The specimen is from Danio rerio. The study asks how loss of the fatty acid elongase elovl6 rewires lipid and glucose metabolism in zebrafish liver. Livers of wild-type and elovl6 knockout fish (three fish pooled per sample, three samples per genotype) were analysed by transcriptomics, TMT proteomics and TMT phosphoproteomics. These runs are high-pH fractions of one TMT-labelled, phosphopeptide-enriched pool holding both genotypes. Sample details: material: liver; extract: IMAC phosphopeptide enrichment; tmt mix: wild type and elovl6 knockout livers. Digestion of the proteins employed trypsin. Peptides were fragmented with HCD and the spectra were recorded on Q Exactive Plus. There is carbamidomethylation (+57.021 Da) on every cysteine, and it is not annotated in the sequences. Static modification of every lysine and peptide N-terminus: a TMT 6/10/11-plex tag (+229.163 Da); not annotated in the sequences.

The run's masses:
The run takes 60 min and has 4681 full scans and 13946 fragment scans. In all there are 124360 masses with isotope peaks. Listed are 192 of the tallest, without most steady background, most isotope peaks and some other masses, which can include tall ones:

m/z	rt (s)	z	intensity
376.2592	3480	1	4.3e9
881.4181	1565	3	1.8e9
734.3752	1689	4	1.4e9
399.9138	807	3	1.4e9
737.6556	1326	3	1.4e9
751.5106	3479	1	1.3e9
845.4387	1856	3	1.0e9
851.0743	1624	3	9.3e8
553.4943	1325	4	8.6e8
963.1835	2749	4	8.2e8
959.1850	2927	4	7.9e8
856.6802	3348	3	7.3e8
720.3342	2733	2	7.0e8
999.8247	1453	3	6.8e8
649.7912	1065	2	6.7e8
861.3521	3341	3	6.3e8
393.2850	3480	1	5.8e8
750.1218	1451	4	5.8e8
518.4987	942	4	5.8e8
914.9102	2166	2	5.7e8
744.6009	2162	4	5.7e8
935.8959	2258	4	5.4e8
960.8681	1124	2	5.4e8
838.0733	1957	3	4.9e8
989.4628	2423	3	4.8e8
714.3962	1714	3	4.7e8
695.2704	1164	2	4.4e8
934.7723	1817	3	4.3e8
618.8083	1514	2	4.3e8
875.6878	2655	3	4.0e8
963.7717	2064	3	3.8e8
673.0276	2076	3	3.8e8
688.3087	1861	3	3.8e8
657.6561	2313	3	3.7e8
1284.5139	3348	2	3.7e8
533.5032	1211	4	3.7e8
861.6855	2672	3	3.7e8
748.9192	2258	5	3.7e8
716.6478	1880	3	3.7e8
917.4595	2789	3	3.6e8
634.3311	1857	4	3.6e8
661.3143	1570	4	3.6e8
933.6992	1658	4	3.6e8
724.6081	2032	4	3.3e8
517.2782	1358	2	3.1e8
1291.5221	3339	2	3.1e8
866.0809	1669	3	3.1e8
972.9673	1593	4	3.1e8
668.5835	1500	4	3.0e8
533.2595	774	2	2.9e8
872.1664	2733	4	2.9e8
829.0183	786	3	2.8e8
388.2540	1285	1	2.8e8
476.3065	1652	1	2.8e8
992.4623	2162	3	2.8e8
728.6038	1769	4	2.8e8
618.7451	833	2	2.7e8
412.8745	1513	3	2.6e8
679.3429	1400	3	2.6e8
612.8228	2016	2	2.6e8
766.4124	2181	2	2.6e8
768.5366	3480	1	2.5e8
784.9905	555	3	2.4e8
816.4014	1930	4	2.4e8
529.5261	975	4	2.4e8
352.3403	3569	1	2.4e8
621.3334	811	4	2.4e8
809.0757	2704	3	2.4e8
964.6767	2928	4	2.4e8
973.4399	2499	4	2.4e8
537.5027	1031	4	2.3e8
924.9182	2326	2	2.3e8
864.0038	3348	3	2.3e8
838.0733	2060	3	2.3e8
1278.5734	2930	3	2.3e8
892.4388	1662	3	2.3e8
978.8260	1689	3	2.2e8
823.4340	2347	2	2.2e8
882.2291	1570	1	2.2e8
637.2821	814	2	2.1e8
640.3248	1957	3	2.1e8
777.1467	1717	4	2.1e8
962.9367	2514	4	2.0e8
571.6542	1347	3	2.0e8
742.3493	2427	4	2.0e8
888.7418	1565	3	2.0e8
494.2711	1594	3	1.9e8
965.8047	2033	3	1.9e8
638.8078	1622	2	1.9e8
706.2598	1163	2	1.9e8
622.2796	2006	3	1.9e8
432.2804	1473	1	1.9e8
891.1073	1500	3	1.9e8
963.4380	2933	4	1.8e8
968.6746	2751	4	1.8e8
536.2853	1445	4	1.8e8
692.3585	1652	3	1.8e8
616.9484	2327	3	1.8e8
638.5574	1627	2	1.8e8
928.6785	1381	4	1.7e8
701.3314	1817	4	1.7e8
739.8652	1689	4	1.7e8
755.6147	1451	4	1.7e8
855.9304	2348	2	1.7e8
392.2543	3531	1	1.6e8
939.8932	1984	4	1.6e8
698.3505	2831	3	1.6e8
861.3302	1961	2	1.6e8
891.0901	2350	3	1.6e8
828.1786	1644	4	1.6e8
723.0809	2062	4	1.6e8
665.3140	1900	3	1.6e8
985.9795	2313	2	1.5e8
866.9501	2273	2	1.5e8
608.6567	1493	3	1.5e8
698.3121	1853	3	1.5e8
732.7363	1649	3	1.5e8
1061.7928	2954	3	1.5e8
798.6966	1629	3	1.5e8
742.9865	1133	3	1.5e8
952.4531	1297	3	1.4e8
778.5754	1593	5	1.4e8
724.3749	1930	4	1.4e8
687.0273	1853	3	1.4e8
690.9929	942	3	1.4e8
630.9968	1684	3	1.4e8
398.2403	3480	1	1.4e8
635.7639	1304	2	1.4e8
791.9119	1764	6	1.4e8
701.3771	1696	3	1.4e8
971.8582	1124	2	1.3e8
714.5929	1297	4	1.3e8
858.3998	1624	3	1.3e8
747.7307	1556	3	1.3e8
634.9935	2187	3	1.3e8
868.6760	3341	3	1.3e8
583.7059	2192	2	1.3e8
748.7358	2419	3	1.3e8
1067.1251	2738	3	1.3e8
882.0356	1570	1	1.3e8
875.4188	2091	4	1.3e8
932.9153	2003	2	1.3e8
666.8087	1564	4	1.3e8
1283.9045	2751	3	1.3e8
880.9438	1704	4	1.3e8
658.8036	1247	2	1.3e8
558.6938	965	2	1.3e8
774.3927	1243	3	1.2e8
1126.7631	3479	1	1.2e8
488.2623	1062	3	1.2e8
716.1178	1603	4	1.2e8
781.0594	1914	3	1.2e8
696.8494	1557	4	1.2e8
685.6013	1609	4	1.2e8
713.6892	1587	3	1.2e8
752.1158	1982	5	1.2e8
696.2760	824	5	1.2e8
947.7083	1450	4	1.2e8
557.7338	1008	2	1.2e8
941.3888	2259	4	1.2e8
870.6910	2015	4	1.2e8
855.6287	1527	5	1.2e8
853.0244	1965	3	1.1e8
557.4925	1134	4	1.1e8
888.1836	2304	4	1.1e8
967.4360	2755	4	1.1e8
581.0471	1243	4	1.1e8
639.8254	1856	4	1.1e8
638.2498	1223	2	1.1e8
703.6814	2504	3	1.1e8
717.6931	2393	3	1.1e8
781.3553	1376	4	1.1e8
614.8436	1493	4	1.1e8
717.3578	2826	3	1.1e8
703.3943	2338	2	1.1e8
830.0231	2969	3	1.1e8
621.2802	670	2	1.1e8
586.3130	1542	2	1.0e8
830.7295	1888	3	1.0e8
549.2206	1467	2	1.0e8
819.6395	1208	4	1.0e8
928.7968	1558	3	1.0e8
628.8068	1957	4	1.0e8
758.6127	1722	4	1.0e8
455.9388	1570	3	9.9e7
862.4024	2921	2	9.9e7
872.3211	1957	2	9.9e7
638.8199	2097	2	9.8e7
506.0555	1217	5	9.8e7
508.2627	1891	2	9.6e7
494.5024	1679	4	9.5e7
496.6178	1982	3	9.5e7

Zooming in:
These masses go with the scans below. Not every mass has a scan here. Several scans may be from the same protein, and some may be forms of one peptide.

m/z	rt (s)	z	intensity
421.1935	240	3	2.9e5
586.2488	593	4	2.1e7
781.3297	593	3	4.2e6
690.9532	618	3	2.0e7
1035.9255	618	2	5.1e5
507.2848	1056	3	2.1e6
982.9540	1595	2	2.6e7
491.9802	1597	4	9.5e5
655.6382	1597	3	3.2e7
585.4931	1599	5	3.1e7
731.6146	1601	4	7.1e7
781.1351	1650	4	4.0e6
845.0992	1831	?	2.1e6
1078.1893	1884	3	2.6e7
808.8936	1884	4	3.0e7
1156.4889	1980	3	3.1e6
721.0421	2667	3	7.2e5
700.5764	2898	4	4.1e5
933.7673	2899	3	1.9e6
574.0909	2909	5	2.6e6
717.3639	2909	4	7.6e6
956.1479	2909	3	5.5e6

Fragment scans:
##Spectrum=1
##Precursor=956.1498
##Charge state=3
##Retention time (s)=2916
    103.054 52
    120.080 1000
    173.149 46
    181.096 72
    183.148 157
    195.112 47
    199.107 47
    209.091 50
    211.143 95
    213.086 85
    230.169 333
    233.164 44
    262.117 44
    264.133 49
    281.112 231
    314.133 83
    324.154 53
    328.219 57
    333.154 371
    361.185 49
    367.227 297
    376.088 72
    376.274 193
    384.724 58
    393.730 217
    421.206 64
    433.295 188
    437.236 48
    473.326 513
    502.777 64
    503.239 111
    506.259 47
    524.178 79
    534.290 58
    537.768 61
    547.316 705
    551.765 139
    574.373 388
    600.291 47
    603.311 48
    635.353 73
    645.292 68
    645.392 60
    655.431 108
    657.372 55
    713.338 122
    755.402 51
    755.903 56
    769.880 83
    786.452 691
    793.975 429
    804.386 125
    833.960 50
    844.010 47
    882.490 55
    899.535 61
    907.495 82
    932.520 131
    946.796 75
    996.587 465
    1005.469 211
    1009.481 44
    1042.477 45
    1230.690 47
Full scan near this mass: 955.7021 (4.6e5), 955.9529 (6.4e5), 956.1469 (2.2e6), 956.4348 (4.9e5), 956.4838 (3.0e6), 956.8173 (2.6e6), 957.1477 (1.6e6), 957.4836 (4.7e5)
First choice: HPT[Phospho]PPPS[Phospho]PPPELSFPLPDTPK - 99%
Source protein: Uncharacterized protein acin1a isoform X1 (acin1a, A0A8M2BIJ9)
Peak labels: 376.27 y_1 | 473.33 y_2 | 574.37 y_3 | 786.45 y_5 | 393.73 y_5++ | 899.54 y_6 | 996.59 y_7 | 1230.69 y_9 | 833.96 y_13++ | 882.49 y_14++ | 367.23 b_1 | 645.29 b_3 | 384.72 y_5-H2O++ | 547.32 b_3-H3PO4 | 1005.47 b_7-H3PO4 | 503.24 b_7-H3PO4++ | 551.77 b_8-H3PO4++ | 600.29 b_9-H3PO4++ | 713.34 b_11-H3PO4++ | 769.88 b_12-H3PO4++ | 181.10 int(TP-H2O) | 183.15 int(PL-CO) | 195.11 int(PP) | 199.11 int(TP) | 211.14 int(PL) | 213.09 int(PD) | 314.13 int(PDT) | 324.15 int(PPE) | 421.21 int(PPPE) | 437.24 int(PPEL) | 534.29 int(PPPEL) | 120.08 F immonium | 230.17 tag ion

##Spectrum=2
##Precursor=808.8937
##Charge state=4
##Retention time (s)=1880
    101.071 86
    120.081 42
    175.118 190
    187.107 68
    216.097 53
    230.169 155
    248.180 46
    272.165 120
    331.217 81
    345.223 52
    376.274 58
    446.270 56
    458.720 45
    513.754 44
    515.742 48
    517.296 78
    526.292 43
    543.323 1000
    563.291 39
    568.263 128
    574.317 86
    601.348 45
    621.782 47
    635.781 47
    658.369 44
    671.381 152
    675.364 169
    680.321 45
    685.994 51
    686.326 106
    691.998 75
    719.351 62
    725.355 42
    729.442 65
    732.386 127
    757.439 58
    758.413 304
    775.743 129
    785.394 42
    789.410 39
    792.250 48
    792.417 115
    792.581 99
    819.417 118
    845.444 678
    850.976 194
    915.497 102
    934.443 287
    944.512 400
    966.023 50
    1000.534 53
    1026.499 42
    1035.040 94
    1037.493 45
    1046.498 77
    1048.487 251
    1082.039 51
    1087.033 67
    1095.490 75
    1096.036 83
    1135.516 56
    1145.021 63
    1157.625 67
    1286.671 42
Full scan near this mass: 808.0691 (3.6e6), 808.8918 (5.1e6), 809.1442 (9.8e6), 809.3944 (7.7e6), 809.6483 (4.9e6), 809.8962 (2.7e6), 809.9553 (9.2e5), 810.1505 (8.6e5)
First choice: TWGTGSDNSS[Phospho]TEGKEGGVVSSQPTAVR - 85%; else TWGTGSDNSST[Phospho]EGKEGGVVSSQPTAVR - 10%
Positional isomers that this scan does not fully resolve.
Source protein: Synaptosomal-associated protein (snap23.1, A0A8M2B5L7)
Peak labels, assuming the first: 175.12 y_1 | 345.22 y_3 | 446.27 y_4 | 543.32 y_5 | 272.17 y_5++ | 671.38 y_6 | 758.41 y_7 | 845.44 y_8 | 944.51 y_9 | 1157.63 y_12 | 1286.67 y_13 | 850.98 y_15++ | 915.50 y_16++ | 966.02 y_17++ | 331.22 b_1 | 517.30 b_2 | 574.32 b_3 | 675.36 b_4 | 732.39 b_5 | 819.42 b_6 | 934.44 b_7 | 1048.49 b_8 | 1135.52 b_9 | 1095.49 b_17++ | 1145.02 b_18++ | 526.29 y_5-NH3 | 1000.53 y_18-H3PO4++ | 1046.50 b_17-H3PO4++ | 1096.04 b_18-H3PO4++ | 187.11 int(VS) | 216.10 int(SQ) | 601.35 int(GKEG) | 101.07 Q immonium | 230.17 tag ion

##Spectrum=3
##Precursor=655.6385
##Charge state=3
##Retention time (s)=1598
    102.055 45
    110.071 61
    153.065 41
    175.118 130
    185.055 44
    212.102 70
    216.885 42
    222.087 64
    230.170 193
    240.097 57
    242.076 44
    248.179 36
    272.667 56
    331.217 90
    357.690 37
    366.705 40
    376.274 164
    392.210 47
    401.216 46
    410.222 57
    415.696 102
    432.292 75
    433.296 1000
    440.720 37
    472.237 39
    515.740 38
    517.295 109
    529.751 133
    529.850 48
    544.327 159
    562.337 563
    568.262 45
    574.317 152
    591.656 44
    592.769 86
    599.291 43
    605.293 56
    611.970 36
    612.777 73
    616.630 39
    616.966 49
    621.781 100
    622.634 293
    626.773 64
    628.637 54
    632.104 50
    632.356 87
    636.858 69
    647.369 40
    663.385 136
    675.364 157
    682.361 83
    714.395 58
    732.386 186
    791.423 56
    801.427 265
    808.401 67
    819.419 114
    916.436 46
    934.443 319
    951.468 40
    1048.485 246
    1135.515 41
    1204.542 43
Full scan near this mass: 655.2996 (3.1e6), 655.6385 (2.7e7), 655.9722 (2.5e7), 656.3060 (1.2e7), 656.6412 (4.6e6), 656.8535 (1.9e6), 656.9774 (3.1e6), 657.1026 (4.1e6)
Against scan 2, this peptide measures about 1267.65 Da lighter. Shared peaks include scan 2's b_2, b_3, b_4, b_5, b_6, b_7, b_8 and b_9.
First choice: TWGTGSDNSS[Phospho]TEGK - 98%
Source protein: Synaptosomal-associated protein (snap23.1, A0A8M2B5L7)
Peak labels: 376.27 y_1 | 433.30 y_2 | 562.34 y_3 | 663.39 y_4 | 415.70 y_5++ | 331.22 b_1 | 517.30 b_2 | 574.32 b_3 | 675.36 b_4 | 732.39 b_5 | 819.42 b_6 | 934.44 b_7 | 1048.49 b_8 | 1135.52 b_9 | 544.33 y_3-H2O | 272.67 y_3-H2O++ | 366.71 y_5-H3PO4++ | 410.22 y_6-H3PO4++ | 916.44 b_7-H2O | 1204.54 b_10-H3PO4 | 647.37 a_4 | 791.42 a_6 | 102.06 E immonium | 230.17 tag ion

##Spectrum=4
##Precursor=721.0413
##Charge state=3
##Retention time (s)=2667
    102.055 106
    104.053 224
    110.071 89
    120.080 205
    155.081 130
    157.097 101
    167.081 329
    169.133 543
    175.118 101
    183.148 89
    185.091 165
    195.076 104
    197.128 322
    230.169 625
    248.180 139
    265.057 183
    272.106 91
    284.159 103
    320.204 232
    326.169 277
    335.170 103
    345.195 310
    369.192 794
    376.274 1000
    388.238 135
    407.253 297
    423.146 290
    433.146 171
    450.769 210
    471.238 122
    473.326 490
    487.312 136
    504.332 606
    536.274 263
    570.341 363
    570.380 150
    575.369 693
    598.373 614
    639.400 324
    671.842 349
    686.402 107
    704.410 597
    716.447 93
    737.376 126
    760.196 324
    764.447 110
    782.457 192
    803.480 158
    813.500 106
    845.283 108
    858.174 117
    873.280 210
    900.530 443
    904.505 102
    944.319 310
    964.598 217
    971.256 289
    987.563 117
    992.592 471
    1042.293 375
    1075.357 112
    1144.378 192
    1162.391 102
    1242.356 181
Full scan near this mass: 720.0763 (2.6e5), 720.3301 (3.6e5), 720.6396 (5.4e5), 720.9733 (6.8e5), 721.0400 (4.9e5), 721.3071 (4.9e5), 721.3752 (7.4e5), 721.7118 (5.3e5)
First choice: ASPIPSPIPS[Phospho]PAPS[Phospho]PK - 90%
Source protein: Leiomodin-1 (lmod1b, A0AC58GSZ5)
Peak labels: 376.27 y_1 | 473.33 y_2 | 737.38 y_4 | 369.19 y_4++ | 388.24 b_2 | 598.37 b_4 | 782.46 b_6 | 992.59 b_8 | 639.40 y_4-H3PO4 | 320.20 y_4-H3PO4++ | 536.27 y_8-H3PO4++ | 764.45 b_6-H2O | 570.38 a_4 | 964.60 a_8 | 433.15 int(PS[Phospho]PA) | 230.17 tag ion

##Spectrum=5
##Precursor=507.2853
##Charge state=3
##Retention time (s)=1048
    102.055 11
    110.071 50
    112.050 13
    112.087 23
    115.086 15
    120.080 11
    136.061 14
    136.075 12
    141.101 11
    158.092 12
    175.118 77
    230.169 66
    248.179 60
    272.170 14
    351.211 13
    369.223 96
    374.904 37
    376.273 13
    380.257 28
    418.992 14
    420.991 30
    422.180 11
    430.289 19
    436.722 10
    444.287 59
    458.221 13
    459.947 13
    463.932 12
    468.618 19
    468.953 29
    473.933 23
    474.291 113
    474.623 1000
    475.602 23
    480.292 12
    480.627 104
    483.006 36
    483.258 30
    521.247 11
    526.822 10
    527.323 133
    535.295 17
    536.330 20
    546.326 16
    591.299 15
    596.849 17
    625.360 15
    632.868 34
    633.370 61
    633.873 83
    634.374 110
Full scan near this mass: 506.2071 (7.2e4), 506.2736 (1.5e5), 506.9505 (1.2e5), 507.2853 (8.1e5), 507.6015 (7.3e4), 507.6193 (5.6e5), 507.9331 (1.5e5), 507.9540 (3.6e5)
First choice: TAKQPS[Phospho]PPR - 90%
Source protein: Uncharacterized protein acin1a isoform X1 (acin1a, A0A8M2BIJ9)
Peak labels: 175.12 y_1 | 272.17 y_2 | 369.22 y_3 | 380.26 b_3++ | 444.29 b_4++ | 158.09 y_1-NH3 | 351.21 y_3-H2O | 535.30 y_5-H3PO4 | 546.33 y_8-H3PO4++ | 527.32 b_6-H3PO4++ | 474.62 precursor-H3PO4+++ | 112.09 R-NH3 immonium | 230.17 tag ion

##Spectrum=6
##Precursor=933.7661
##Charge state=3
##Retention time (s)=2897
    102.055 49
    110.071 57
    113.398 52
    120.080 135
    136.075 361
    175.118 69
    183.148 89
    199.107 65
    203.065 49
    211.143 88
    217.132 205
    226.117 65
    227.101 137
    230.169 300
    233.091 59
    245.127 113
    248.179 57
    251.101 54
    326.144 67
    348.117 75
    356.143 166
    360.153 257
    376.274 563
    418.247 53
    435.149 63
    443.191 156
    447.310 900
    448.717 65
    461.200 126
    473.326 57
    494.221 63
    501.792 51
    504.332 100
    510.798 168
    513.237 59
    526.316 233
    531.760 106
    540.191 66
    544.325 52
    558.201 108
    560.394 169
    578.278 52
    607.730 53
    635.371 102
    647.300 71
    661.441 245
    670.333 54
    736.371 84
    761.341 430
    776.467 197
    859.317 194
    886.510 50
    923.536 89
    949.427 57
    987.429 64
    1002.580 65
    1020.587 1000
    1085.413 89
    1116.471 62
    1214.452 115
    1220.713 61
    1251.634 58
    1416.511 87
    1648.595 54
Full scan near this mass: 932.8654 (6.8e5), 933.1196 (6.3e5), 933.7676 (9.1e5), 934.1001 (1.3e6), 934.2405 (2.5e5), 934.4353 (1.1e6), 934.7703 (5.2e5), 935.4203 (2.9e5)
First choice: STCS[Phospho]NPEESDYSLPFDTIAK - 99%
Source protein: Docking protein 2 (dok2, A0A8M1PZH7)
Peak labels: 376.27 y_1 | 447.31 y_2 | 560.39 y_3 | 661.44 y_4 | 776.47 y_5 | 923.54 y_6 | 1020.59 y_7 | 510.80 y_7++ | 1220.71 y_9 | 418.25 b_2 | 578.28 b_3 | 859.32 b_5 | 1085.41 b_7 | 1214.45 b_8 | 1416.51 b_10 | 1002.58 y_7-H2O | 501.79 y_7-H2O++ | 647.30 b_4-H3PO4 | 761.34 b_5-H3PO4 | 987.43 b_7-H3PO4 | 1116.47 b_8-H3PO4 | 1648.60 b_12-H2O | 183.15 int(LP-CO) | 199.11 int(PE-CO) | 203.07 int(SD) | 211.14 int(LP) | 217.13 int(PF-CO) | 227.10 int(PE) | 233.09 int(YS-H2O) | 245.13 int(PF) | 251.10 int(YS) | 356.14 int(PEE) | 360.15 int(PFD) | 461.20 int(PFDT) | 558.20 int(PEESD) | 102.06 E immonium | 120.08 F immonium | 136.08 Y immonium | 230.17 tag ion

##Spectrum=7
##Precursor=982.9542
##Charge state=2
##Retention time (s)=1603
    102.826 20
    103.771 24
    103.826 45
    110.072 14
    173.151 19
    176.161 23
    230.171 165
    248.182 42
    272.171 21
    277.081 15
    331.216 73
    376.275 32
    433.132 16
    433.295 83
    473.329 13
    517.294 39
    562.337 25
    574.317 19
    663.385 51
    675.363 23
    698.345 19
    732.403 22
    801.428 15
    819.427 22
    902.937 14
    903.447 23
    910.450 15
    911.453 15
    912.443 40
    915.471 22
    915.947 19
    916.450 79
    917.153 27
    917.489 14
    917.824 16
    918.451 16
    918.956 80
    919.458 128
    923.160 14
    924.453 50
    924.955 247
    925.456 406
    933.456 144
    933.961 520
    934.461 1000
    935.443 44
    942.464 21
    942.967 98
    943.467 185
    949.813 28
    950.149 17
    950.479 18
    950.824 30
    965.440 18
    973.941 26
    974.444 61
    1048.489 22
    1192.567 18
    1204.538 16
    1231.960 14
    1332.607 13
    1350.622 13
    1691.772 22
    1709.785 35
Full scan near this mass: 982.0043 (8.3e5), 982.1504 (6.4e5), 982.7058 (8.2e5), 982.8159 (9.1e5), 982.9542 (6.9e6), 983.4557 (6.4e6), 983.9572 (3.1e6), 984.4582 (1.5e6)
The same neutral mass as scan 3, in a different charge state and at about the same time. Recurring here: scan 3's b_2, b_3, b_4, b_8, y_1, y_2, y_3 and y_4.
First choice: TWGTGSDNSS[Phospho]TEGK - 75%; else TWGTGSDNS[Phospho]STEGK - 20%
Positional isomers that this scan does not fully resolve.
Source protein: Synaptosomal-associated protein (snap23.1, A0A8M2B5L7)
Peak labels, assuming the first: 376.28 y_1 | 433.30 y_2 | 562.34 y_3 | 663.39 y_4 | 331.22 b_1 | 517.29 b_2 | 574.32 b_3 | 675.36 b_4 | 1048.49 b_8 | 732.40 y_5-H3PO4 | 1192.57 y_10-H3PO4 | 1350.62 y_12-H3PO4 | 1204.54 b_10-H3PO4 | 933.96 precursor-H3PO4++ | 973.94 precursor-H2O++ | 974.44 precursor-NH3++ | 230.17 tag ion | 934.46 precursor-H3PO4++ isotope

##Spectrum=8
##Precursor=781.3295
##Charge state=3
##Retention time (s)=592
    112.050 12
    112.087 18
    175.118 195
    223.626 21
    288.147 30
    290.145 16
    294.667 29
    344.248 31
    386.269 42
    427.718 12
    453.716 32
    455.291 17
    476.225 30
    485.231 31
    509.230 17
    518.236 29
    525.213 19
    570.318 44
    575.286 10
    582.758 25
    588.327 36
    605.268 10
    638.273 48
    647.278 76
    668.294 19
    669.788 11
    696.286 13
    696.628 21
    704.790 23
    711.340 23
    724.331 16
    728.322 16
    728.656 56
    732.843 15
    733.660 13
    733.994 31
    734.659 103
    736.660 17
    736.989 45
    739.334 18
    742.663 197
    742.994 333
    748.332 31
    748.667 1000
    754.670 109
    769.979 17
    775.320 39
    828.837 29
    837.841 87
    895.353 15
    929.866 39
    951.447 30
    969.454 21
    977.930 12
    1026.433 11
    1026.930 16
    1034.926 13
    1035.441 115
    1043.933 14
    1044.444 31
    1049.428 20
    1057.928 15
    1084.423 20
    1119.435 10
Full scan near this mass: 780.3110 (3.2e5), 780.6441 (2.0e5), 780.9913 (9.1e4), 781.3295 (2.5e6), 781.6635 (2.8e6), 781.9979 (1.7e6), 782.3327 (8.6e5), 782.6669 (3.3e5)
First choice: RS[Phospho]DHEDEEETTEERDR - 99%
Source protein: Uncharacterized protein acin1a isoform X1 (acin1a, A0A8M2BIJ9)
Peak labels: 175.12 y_1 | 290.15 y_2 | 223.63 y_3++ | 575.29 y_4 | 288.15 y_4++ | 453.72 y_7++ | 518.24 y_8++ | 582.76 y_9++ | 647.28 y_10++ | 704.79 y_11++ | 837.84 y_13++ | 895.35 y_14++ | 386.27 b_1 | 668.29 b_3 | 1049.43 b_6 | 525.21 b_6++ | 1084.42 b_15++ | 509.23 y_8-H2O++ | 638.27 y_10-H2O++ | 828.84 y_13-H2O++ | 929.87 y_15-H3PO4++ | 455.29 b_2-H3PO4 | 570.32 b_3-H3PO4 | 951.45 b_6-H3PO4 | 476.23 b_6-H3PO4++ | 605.27 b_8-H3PO4++ | 669.79 b_9-H3PO4++ | 977.93 b_14-H3PO4++ | 1035.44 b_15-H3PO4++ | 748.67 precursor-H3PO4+++ | 775.32 precursor-H2O+++ | 112.09 R-NH3 immonium

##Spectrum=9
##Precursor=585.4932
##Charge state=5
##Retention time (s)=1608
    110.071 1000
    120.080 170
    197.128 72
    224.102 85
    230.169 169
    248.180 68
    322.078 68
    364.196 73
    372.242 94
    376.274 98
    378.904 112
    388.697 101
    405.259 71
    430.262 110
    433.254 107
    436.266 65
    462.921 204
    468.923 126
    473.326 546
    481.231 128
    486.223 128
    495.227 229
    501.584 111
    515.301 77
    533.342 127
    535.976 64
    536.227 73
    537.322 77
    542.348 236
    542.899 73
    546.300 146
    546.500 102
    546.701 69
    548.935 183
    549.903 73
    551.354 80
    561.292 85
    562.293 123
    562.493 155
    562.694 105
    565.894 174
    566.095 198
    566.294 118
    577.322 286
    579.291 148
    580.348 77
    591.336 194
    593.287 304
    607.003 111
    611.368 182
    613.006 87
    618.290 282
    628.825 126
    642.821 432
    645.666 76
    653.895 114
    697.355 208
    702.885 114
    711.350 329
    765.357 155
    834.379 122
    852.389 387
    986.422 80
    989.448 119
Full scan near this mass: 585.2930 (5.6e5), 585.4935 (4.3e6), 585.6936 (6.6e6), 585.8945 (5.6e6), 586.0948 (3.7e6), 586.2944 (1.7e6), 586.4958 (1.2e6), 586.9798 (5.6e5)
First choice: DSGEFSHPVVHPGS[Phospho]PKSS[Phospho]PK - 80%; else DSGEFSHPVVHPGS[Phospho]PKS[Phospho]SPK - 10%; else DSGEFSHPVVHPGSPKS[Phospho]S[Phospho]PK - 5%
Positional isomers that this scan does not fully resolve.
Source protein: Uncharacterized protein acin1a isoform X1 (acin1a, A0A8M2BIJ9)
Peak labels, assuming the first: 376.27 y_1 | 473.33 y_2 | 591.34 y_6++ | 501.58 y_9+++ | 645.67 y_13+++ | 618.29 b_4 | 765.36 b_5 | 852.39 b_6 | 989.45 b_7 | 495.23 b_7++ | 593.29 b_9++ | 642.82 b_10++ | 711.35 b_11++ | 542.35 y_3-H3PO4 | 702.89 y_9-H3PO4++ | 834.38 b_6-H2O | 486.22 b_7-H2O++ | 565.89 precursor-H3PO4^5 | 197.13 int(PV) | 322.08 int(PGS[Phospho]) | 433.25 int(HPVV) | 110.07 H immonium | 120.08 F immonium | 230.17 tag ion | 566.10 precursor-H3PO4^5 isotope | 566.29 precursor-H3PO4^5 2nd isotope

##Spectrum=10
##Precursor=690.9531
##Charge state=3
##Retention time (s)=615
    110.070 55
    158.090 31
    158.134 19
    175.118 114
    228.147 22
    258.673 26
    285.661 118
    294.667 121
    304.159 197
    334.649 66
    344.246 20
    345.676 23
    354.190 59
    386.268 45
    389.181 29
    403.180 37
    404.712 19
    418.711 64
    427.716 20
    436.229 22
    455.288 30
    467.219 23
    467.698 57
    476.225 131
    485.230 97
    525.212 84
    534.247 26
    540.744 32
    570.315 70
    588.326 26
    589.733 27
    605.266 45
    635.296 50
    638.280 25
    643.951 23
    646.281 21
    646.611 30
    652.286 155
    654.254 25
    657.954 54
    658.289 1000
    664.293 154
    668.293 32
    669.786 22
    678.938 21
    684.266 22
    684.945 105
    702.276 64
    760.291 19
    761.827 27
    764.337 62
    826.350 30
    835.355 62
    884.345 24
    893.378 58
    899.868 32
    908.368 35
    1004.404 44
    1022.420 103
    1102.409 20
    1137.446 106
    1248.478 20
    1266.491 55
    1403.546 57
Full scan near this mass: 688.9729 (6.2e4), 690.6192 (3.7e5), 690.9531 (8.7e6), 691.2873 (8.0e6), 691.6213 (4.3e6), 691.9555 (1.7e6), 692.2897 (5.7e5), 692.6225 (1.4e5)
Compared with scan 8, the neutral mass is about 271.13 Da lighter. Shared peaks include that scan's b_1, b_3, b_6++ and y_1. Moved by the same mass, divided by the ion's charge: that scan's y_4 to 304.16 (y_2 here), y_13++ to 702.28 (y_11++ here).
First choice: RS[Phospho]DHEDEEETTEER - 99%
Source protein: Uncharacterized protein acin1a isoform X1 (acin1a, A0A8M2BIJ9)
Peak labels: 175.12 y_1 | 304.16 y_2 | 534.25 y_4 | 635.30 y_5 | 764.34 y_6 | 893.38 y_7 | 1022.42 y_8 | 1137.45 y_9 | 1266.49 y_10 | 1403.55 y_11 | 702.28 y_11++ | 386.27 b_1 | 668.29 b_3 | 334.65 b_3++ | 403.18 b_4++ | 467.70 b_5++ | 525.21 b_6++ | 589.73 b_7++ | 654.25 b_8++ | 884.35 b_12++ | 158.09 y_1-NH3 | 1004.40 y_8-H2O | 1248.48 y_10-H2O | 455.29 b_2-H3PO4 | 228.15 b_2-H3PO4++ | 570.32 b_3-H3PO4 | 285.66 b_3-H3PO4++ | 354.19 b_4-H3PO4++ | 418.71 b_5-H3PO4++ | 476.23 b_6-H3PO4++ | 540.74 b_7-H3PO4++ | 605.27 b_8-H3PO4++ | 669.79 b_9-H3PO4++ | 760.29 b_10-H2O++ | 835.36 b_12-H3PO4++ | 899.87 b_13-H3PO4++ | 658.29 precursor-H3PO4+++ | 684.95 precursor-H2O+++ | 110.07 H immonium

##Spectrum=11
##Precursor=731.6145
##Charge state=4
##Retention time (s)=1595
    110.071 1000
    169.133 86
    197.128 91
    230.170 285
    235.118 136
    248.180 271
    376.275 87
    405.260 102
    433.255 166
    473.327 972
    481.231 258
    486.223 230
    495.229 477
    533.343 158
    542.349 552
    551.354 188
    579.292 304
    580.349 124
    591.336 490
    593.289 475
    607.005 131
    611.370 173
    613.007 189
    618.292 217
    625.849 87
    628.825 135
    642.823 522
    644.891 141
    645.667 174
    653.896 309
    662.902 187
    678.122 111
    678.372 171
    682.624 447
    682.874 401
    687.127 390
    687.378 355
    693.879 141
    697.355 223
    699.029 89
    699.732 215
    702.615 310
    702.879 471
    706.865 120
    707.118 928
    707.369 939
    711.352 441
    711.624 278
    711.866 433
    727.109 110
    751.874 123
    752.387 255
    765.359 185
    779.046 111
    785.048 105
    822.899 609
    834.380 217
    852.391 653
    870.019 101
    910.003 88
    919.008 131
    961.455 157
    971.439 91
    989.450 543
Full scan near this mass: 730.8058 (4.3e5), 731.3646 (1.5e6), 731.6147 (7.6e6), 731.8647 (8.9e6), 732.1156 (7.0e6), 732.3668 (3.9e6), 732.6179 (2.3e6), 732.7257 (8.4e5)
First choice: DSGEFSHPVVHPGS[Phospho]PKSS[Phospho]PK - 75%; else DSGEFSHPVVHPGS[Phospho]PKS[Phospho]SPK - 25%
Positional isomers that this scan does not fully resolve.
Source protein: Uncharacterized protein acin1a isoform X1 (acin1a, A0A8M2BIJ9)
Peak labels, assuming the first: 376.28 y_1 | 473.33 y_2 | 591.34 y_6++ | 751.87 y_9++ | 645.67 y_13+++ | 618.29 b_4 | 765.36 b_5 | 852.39 b_6 | 989.45 b_7 | 495.23 b_7++ | 593.29 b_9++ | 642.82 b_10++ | 711.35 b_11++ | 542.35 y_3-H3PO4 | 625.85 y_7-H3PO4++ | 702.88 y_9-H3PO4++ | 919.01 y_13-H3PO4++ | 834.38 b_6-H2O | 971.44 b_7-H2O | 486.22 b_7-H2O++ | 822.90 b_14-H3PO4++ | 961.46 a_7 | 707.12 precursor-H3PO4++++ | 727.11 precursor-H2O++++ | 169.13 int(PV-CO) | 197.13 int(PV) | 235.12 int(HP) | 433.26 int(HPVV) | 110.07 H immonium | 230.17 tag ion | 707.37 precursor-H3PO4++++ isotope

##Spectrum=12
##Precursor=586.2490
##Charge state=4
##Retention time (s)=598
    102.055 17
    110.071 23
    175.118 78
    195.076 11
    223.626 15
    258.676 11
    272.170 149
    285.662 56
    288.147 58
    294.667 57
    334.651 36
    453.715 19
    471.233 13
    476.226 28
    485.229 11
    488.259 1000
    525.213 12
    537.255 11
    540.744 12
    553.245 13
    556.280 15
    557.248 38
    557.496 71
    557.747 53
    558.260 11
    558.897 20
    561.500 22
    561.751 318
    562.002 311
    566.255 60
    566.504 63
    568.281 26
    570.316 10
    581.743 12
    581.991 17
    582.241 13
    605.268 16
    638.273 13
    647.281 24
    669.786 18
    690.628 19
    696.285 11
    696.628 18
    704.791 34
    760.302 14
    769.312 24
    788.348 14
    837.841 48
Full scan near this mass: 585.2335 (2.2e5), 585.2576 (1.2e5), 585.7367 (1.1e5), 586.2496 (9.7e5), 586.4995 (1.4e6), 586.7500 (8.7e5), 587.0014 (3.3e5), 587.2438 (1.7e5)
The same neutral mass as scan 8, in a different charge state and at about the same time. The peaks in common include scan 8's b_6++, y_1, y_3++, y_4++, y_7++, y_10++, y_11++ and y_13++.
First choice: RS[Phospho]DHEDEEETTEERDR - 99%
Source protein: Uncharacterized protein acin1a isoform X1 (acin1a, A0A8M2BIJ9)
Peak labels: 175.12 y_1 | 223.63 y_3++ | 288.15 y_4++ | 453.72 y_7++ | 647.28 y_10++ | 704.79 y_11++ | 837.84 y_13++ | 558.90 y_13+++ | 334.65 b_3++ | 525.21 b_6++ | 558.26 y_4-NH3 | 788.35 y_6-NH3 | 638.27 y_10-H2O++ | 696.29 y_11-NH3++ | 570.32 b_3-H3PO4 | 285.66 b_3-H3PO4++ | 476.23 b_6-H3PO4++ | 540.74 b_7-H3PO4++ | 605.27 b_8-H3PO4++ | 669.79 b_9-H3PO4++ | 760.30 b_10-H2O++ | 561.75 precursor-H3PO4++++ | 581.74 precursor-H2O++++ | 581.99 precursor-NH3++++ | 102.06 E immonium | 110.07 H immonium | 562.00 precursor-H3PO4++++ isotope | 582.24 precursor-NH3++++ isotope

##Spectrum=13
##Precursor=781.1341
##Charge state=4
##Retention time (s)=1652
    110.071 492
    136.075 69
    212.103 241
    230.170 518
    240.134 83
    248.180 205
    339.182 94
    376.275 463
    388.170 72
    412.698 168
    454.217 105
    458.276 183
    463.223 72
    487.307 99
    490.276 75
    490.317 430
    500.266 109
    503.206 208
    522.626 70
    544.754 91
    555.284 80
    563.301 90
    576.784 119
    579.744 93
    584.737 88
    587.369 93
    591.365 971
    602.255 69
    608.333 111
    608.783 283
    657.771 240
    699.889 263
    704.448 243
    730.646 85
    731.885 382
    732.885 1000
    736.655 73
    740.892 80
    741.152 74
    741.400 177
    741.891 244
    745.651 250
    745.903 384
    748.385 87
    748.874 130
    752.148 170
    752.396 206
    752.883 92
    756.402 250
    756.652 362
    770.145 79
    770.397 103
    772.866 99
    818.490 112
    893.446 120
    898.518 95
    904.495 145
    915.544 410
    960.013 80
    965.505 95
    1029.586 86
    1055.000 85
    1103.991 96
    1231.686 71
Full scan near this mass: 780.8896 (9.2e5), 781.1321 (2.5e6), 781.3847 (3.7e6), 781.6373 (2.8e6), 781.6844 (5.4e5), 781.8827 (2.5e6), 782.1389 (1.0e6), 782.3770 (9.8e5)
First choice: GPSHS[Phospho]M[Oxidation]TYQPAALHSTTNPNITNK - 85%; else GPS[Phospho]HSM[Oxidation]TYQPAALHSTTNPNITNK - 10%
Positional isomers that this scan does not fully resolve.
Source protein: Claudin-2 (cldn2, A0A8M2BHN3)
Peak labels, assuming the first: 376.28 y_1 | 490.32 y_2 | 591.37 y_3 | 704.45 y_4 | 818.49 y_5 | 915.54 y_6 | 458.28 y_6++ | 1029.59 y_7 | 1231.69 y_9 | 904.50 y_15++ | 608.33 b_4 | 388.17 b_5++ | 657.77 b_9++ | 1103.99 b_18++ | 898.52 y_6-NH3 | 960.01 y_16-NH3++ | 339.18 b_5-H3PO4++ | 412.70 b_6-H3PO4++ | 463.22 b_7-H3PO4++ | 503.21 b_7-H2O++ | 544.75 b_8-H3PO4++ | 584.74 b_8-H2O++ | 608.78 b_9-H3PO4++ | 1055.00 b_18-H3PO4++ | 212.10 int(NP) | 240.13 int(PAA) | 490.28 int(PAALH) | 110.07 H immonium | 136.08 Y immonium | 230.17 tag ion

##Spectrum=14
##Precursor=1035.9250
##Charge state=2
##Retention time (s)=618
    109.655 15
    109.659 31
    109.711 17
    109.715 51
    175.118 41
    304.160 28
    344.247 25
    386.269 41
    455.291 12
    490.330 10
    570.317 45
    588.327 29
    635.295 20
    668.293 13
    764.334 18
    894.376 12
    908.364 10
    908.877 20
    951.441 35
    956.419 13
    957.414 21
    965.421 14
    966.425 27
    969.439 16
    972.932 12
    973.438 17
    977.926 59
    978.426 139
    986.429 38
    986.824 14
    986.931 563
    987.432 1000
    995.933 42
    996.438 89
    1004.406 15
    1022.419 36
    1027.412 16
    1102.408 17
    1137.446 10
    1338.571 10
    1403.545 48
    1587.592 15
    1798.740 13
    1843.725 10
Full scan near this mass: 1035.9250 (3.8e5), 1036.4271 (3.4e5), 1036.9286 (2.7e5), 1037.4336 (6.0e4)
Same neutral mass as scan 10, at another charge and at about the same time. Shared peaks include scan 10's b_3, y_1, y_2, y_5, y_6, y_8, y_9 and y_11.
First choice: RS[Phospho]DHEDEEETTEER - 99%
Source protein: Uncharacterized protein acin1a isoform X1 (acin1a, A0A8M2BIJ9)
Peak labels: 175.12 y_1 | 304.16 y_2 | 635.30 y_5 | 764.33 y_6 | 1022.42 y_8 | 1137.45 y_9 | 1403.55 y_11 | 386.27 b_1 | 668.29 b_3 | 1004.41 y_8-H2O | 1587.59 y_13-H3PO4 | 455.29 b_2-H3PO4 | 570.32 b_3-H3PO4 | 951.44 b_6-H3PO4 | 1338.57 b_9-H3PO4 | 1798.74 b_13-H3PO4 | 986.93 precursor-H3PO4++ | 1027.41 precursor-NH3++ | 987.43 precursor-H3PO4++ isotope

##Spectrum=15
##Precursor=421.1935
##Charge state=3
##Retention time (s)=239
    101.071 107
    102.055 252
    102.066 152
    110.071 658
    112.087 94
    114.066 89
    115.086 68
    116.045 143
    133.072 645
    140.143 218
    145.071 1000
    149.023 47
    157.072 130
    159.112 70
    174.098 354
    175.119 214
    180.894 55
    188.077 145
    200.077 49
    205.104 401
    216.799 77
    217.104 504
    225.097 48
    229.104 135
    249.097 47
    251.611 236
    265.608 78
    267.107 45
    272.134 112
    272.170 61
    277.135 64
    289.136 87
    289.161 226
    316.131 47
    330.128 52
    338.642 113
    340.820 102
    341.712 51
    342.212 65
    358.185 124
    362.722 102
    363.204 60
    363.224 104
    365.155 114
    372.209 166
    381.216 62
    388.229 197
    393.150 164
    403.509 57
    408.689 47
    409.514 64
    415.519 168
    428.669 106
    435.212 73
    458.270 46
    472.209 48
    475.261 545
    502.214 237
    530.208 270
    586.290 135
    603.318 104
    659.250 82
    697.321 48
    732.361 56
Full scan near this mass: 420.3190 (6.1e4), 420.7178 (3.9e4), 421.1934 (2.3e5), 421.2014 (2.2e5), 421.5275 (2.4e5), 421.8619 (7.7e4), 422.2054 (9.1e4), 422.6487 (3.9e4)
First choice: not identified

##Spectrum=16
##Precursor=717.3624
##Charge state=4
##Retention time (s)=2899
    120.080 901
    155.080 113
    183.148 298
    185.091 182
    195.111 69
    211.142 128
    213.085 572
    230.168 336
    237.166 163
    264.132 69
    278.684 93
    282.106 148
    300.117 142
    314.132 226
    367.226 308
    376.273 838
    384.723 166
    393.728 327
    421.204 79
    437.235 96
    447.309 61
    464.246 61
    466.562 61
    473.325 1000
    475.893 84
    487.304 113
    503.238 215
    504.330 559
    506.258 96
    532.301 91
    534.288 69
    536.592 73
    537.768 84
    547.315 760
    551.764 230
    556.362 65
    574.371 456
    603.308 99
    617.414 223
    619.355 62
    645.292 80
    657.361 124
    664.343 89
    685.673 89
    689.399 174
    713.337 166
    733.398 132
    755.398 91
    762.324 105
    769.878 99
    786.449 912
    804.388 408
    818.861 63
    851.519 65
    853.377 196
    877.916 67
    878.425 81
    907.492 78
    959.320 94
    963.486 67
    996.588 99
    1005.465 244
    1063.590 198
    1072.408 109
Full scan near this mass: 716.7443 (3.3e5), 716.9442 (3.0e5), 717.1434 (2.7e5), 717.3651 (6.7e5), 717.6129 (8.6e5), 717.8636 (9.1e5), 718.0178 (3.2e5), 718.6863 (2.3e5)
Same neutral mass as scan 1, in a different charge state and at about the same time. Shared peaks include scan 1's b_1, b_3, y_1, y_2, y_3, y_5, y_5++ and y_7.
First choice: HPT[Phospho]PPPS[Phospho]PPPELSFPLPDTPK - 99%
Source protein: Uncharacterized protein acin1a isoform X1 (acin1a, A0A8M2BIJ9)
Peak labels: 376.27 y_1 | 473.33 y_2 | 237.17 y_2++ | 574.37 y_3 | 689.40 y_4 | 786.45 y_5 | 393.73 y_5++ | 996.59 y_7 | 367.23 b_1 | 645.29 b_3 | 762.32 b_11++ | 818.86 b_12++ | 556.36 y_3-H2O | 278.68 y_3-H2O++ | 384.72 y_5-H2O++ | 547.32 b_3-H3PO4 | 1005.47 b_7-H3PO4 | 503.24 b_7-H3PO4++ | 551.76 b_8-H3PO4++ | 713.34 b_11-H3PO4++ | 769.88 b_12-H3PO4++ | 853.38 b_13-H2O++ | 183.15 int(PL-CO) | 185.09 int(PD-CO) | 195.11 int(PP) | 211.14 int(PL) | 213.09 int(PD) | 314.13 int(PDT) | 421.20 int(PPPE) | 437.24 int(PPEL) | 534.29 int(PPPEL) | 120.08 F immonium | 230.17 tag ion

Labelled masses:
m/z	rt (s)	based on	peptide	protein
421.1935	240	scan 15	unlabelled	-
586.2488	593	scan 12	RS[Phospho]DHEDEEETTEERDR	acin1a
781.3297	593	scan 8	RS[Phospho]DHEDEEETTEERDR	acin1a
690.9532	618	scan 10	RS[Phospho]DHEDEEETTEER	acin1a
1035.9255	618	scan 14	RS[Phospho]DHEDEEETTEER	acin1a
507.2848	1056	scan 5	TAKQPS[Phospho]PPR	acin1a
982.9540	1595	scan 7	TWGTGSDNSS[Phospho]TEGK (site uncertain)	snap23.1
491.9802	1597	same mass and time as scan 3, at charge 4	TWGTGSDNSS[Phospho]TEGK	snap23.1
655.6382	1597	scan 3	TWGTGSDNSS[Phospho]TEGK	snap23.1
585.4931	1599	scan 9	DSGEFSHPVVHPGS[Phospho]PKSS[Phospho]PK (site uncertain)	acin1a
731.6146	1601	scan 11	DSGEFSHPVVHPGS[Phospho]PKSS[Phospho]PK (site uncertain)	acin1a
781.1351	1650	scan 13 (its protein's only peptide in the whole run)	GPSHS[Phospho]M[Oxidation]TYQPAALHSTTNPNITNK (site uncertain)	cldn2 (rests on one peptide)
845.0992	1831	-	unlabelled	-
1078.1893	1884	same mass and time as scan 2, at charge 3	TWGTGSDNSS[Phospho]TEGKEGGVVSSQPTAVR (site uncertain)	snap23.1
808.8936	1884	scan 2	TWGTGSDNSS[Phospho]TEGKEGGVVSSQPTAVR (site uncertain)	snap23.1
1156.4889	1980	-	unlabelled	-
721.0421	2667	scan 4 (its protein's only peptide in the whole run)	ASPIPSPIPS[Phospho]PAPS[Phospho]PK	lmod1b (rests on one peptide)
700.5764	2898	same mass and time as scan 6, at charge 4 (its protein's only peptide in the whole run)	STCS[Phospho]NPEESDYSLPFDTIAK	dok2 (rests on one peptide)
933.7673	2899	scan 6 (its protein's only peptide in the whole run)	STCS[Phospho]NPEESDYSLPFDTIAK	dok2 (rests on one peptide)
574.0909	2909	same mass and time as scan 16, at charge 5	HPT[Phospho]PPPS[Phospho]PPPELSFPLPDTPK	acin1a
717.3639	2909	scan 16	HPT[Phospho]PPPS[Phospho]PPPELSFPLPDTPK	acin1a
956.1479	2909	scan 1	HPT[Phospho]PPPS[Phospho]PPPELSFPLPDTPK	acin1a

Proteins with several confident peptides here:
- Scans 1, 5, 8, 9, 10, 11, 12, 14 and 16: 5 peptides of Uncharacterized protein acin1a isoform X1 (acin1a, A0A8M2BIJ9). These scans cover residues 252-272, 1035-1054, 1504-1519 and 1578-1586 of its 1911 residues.
- Scans 2, 3 and 7: 2 peptides of Synaptosomal-associated protein (snap23.1, A0A8M2B5L7). These scans cover residues 125-151 of its 237 residues.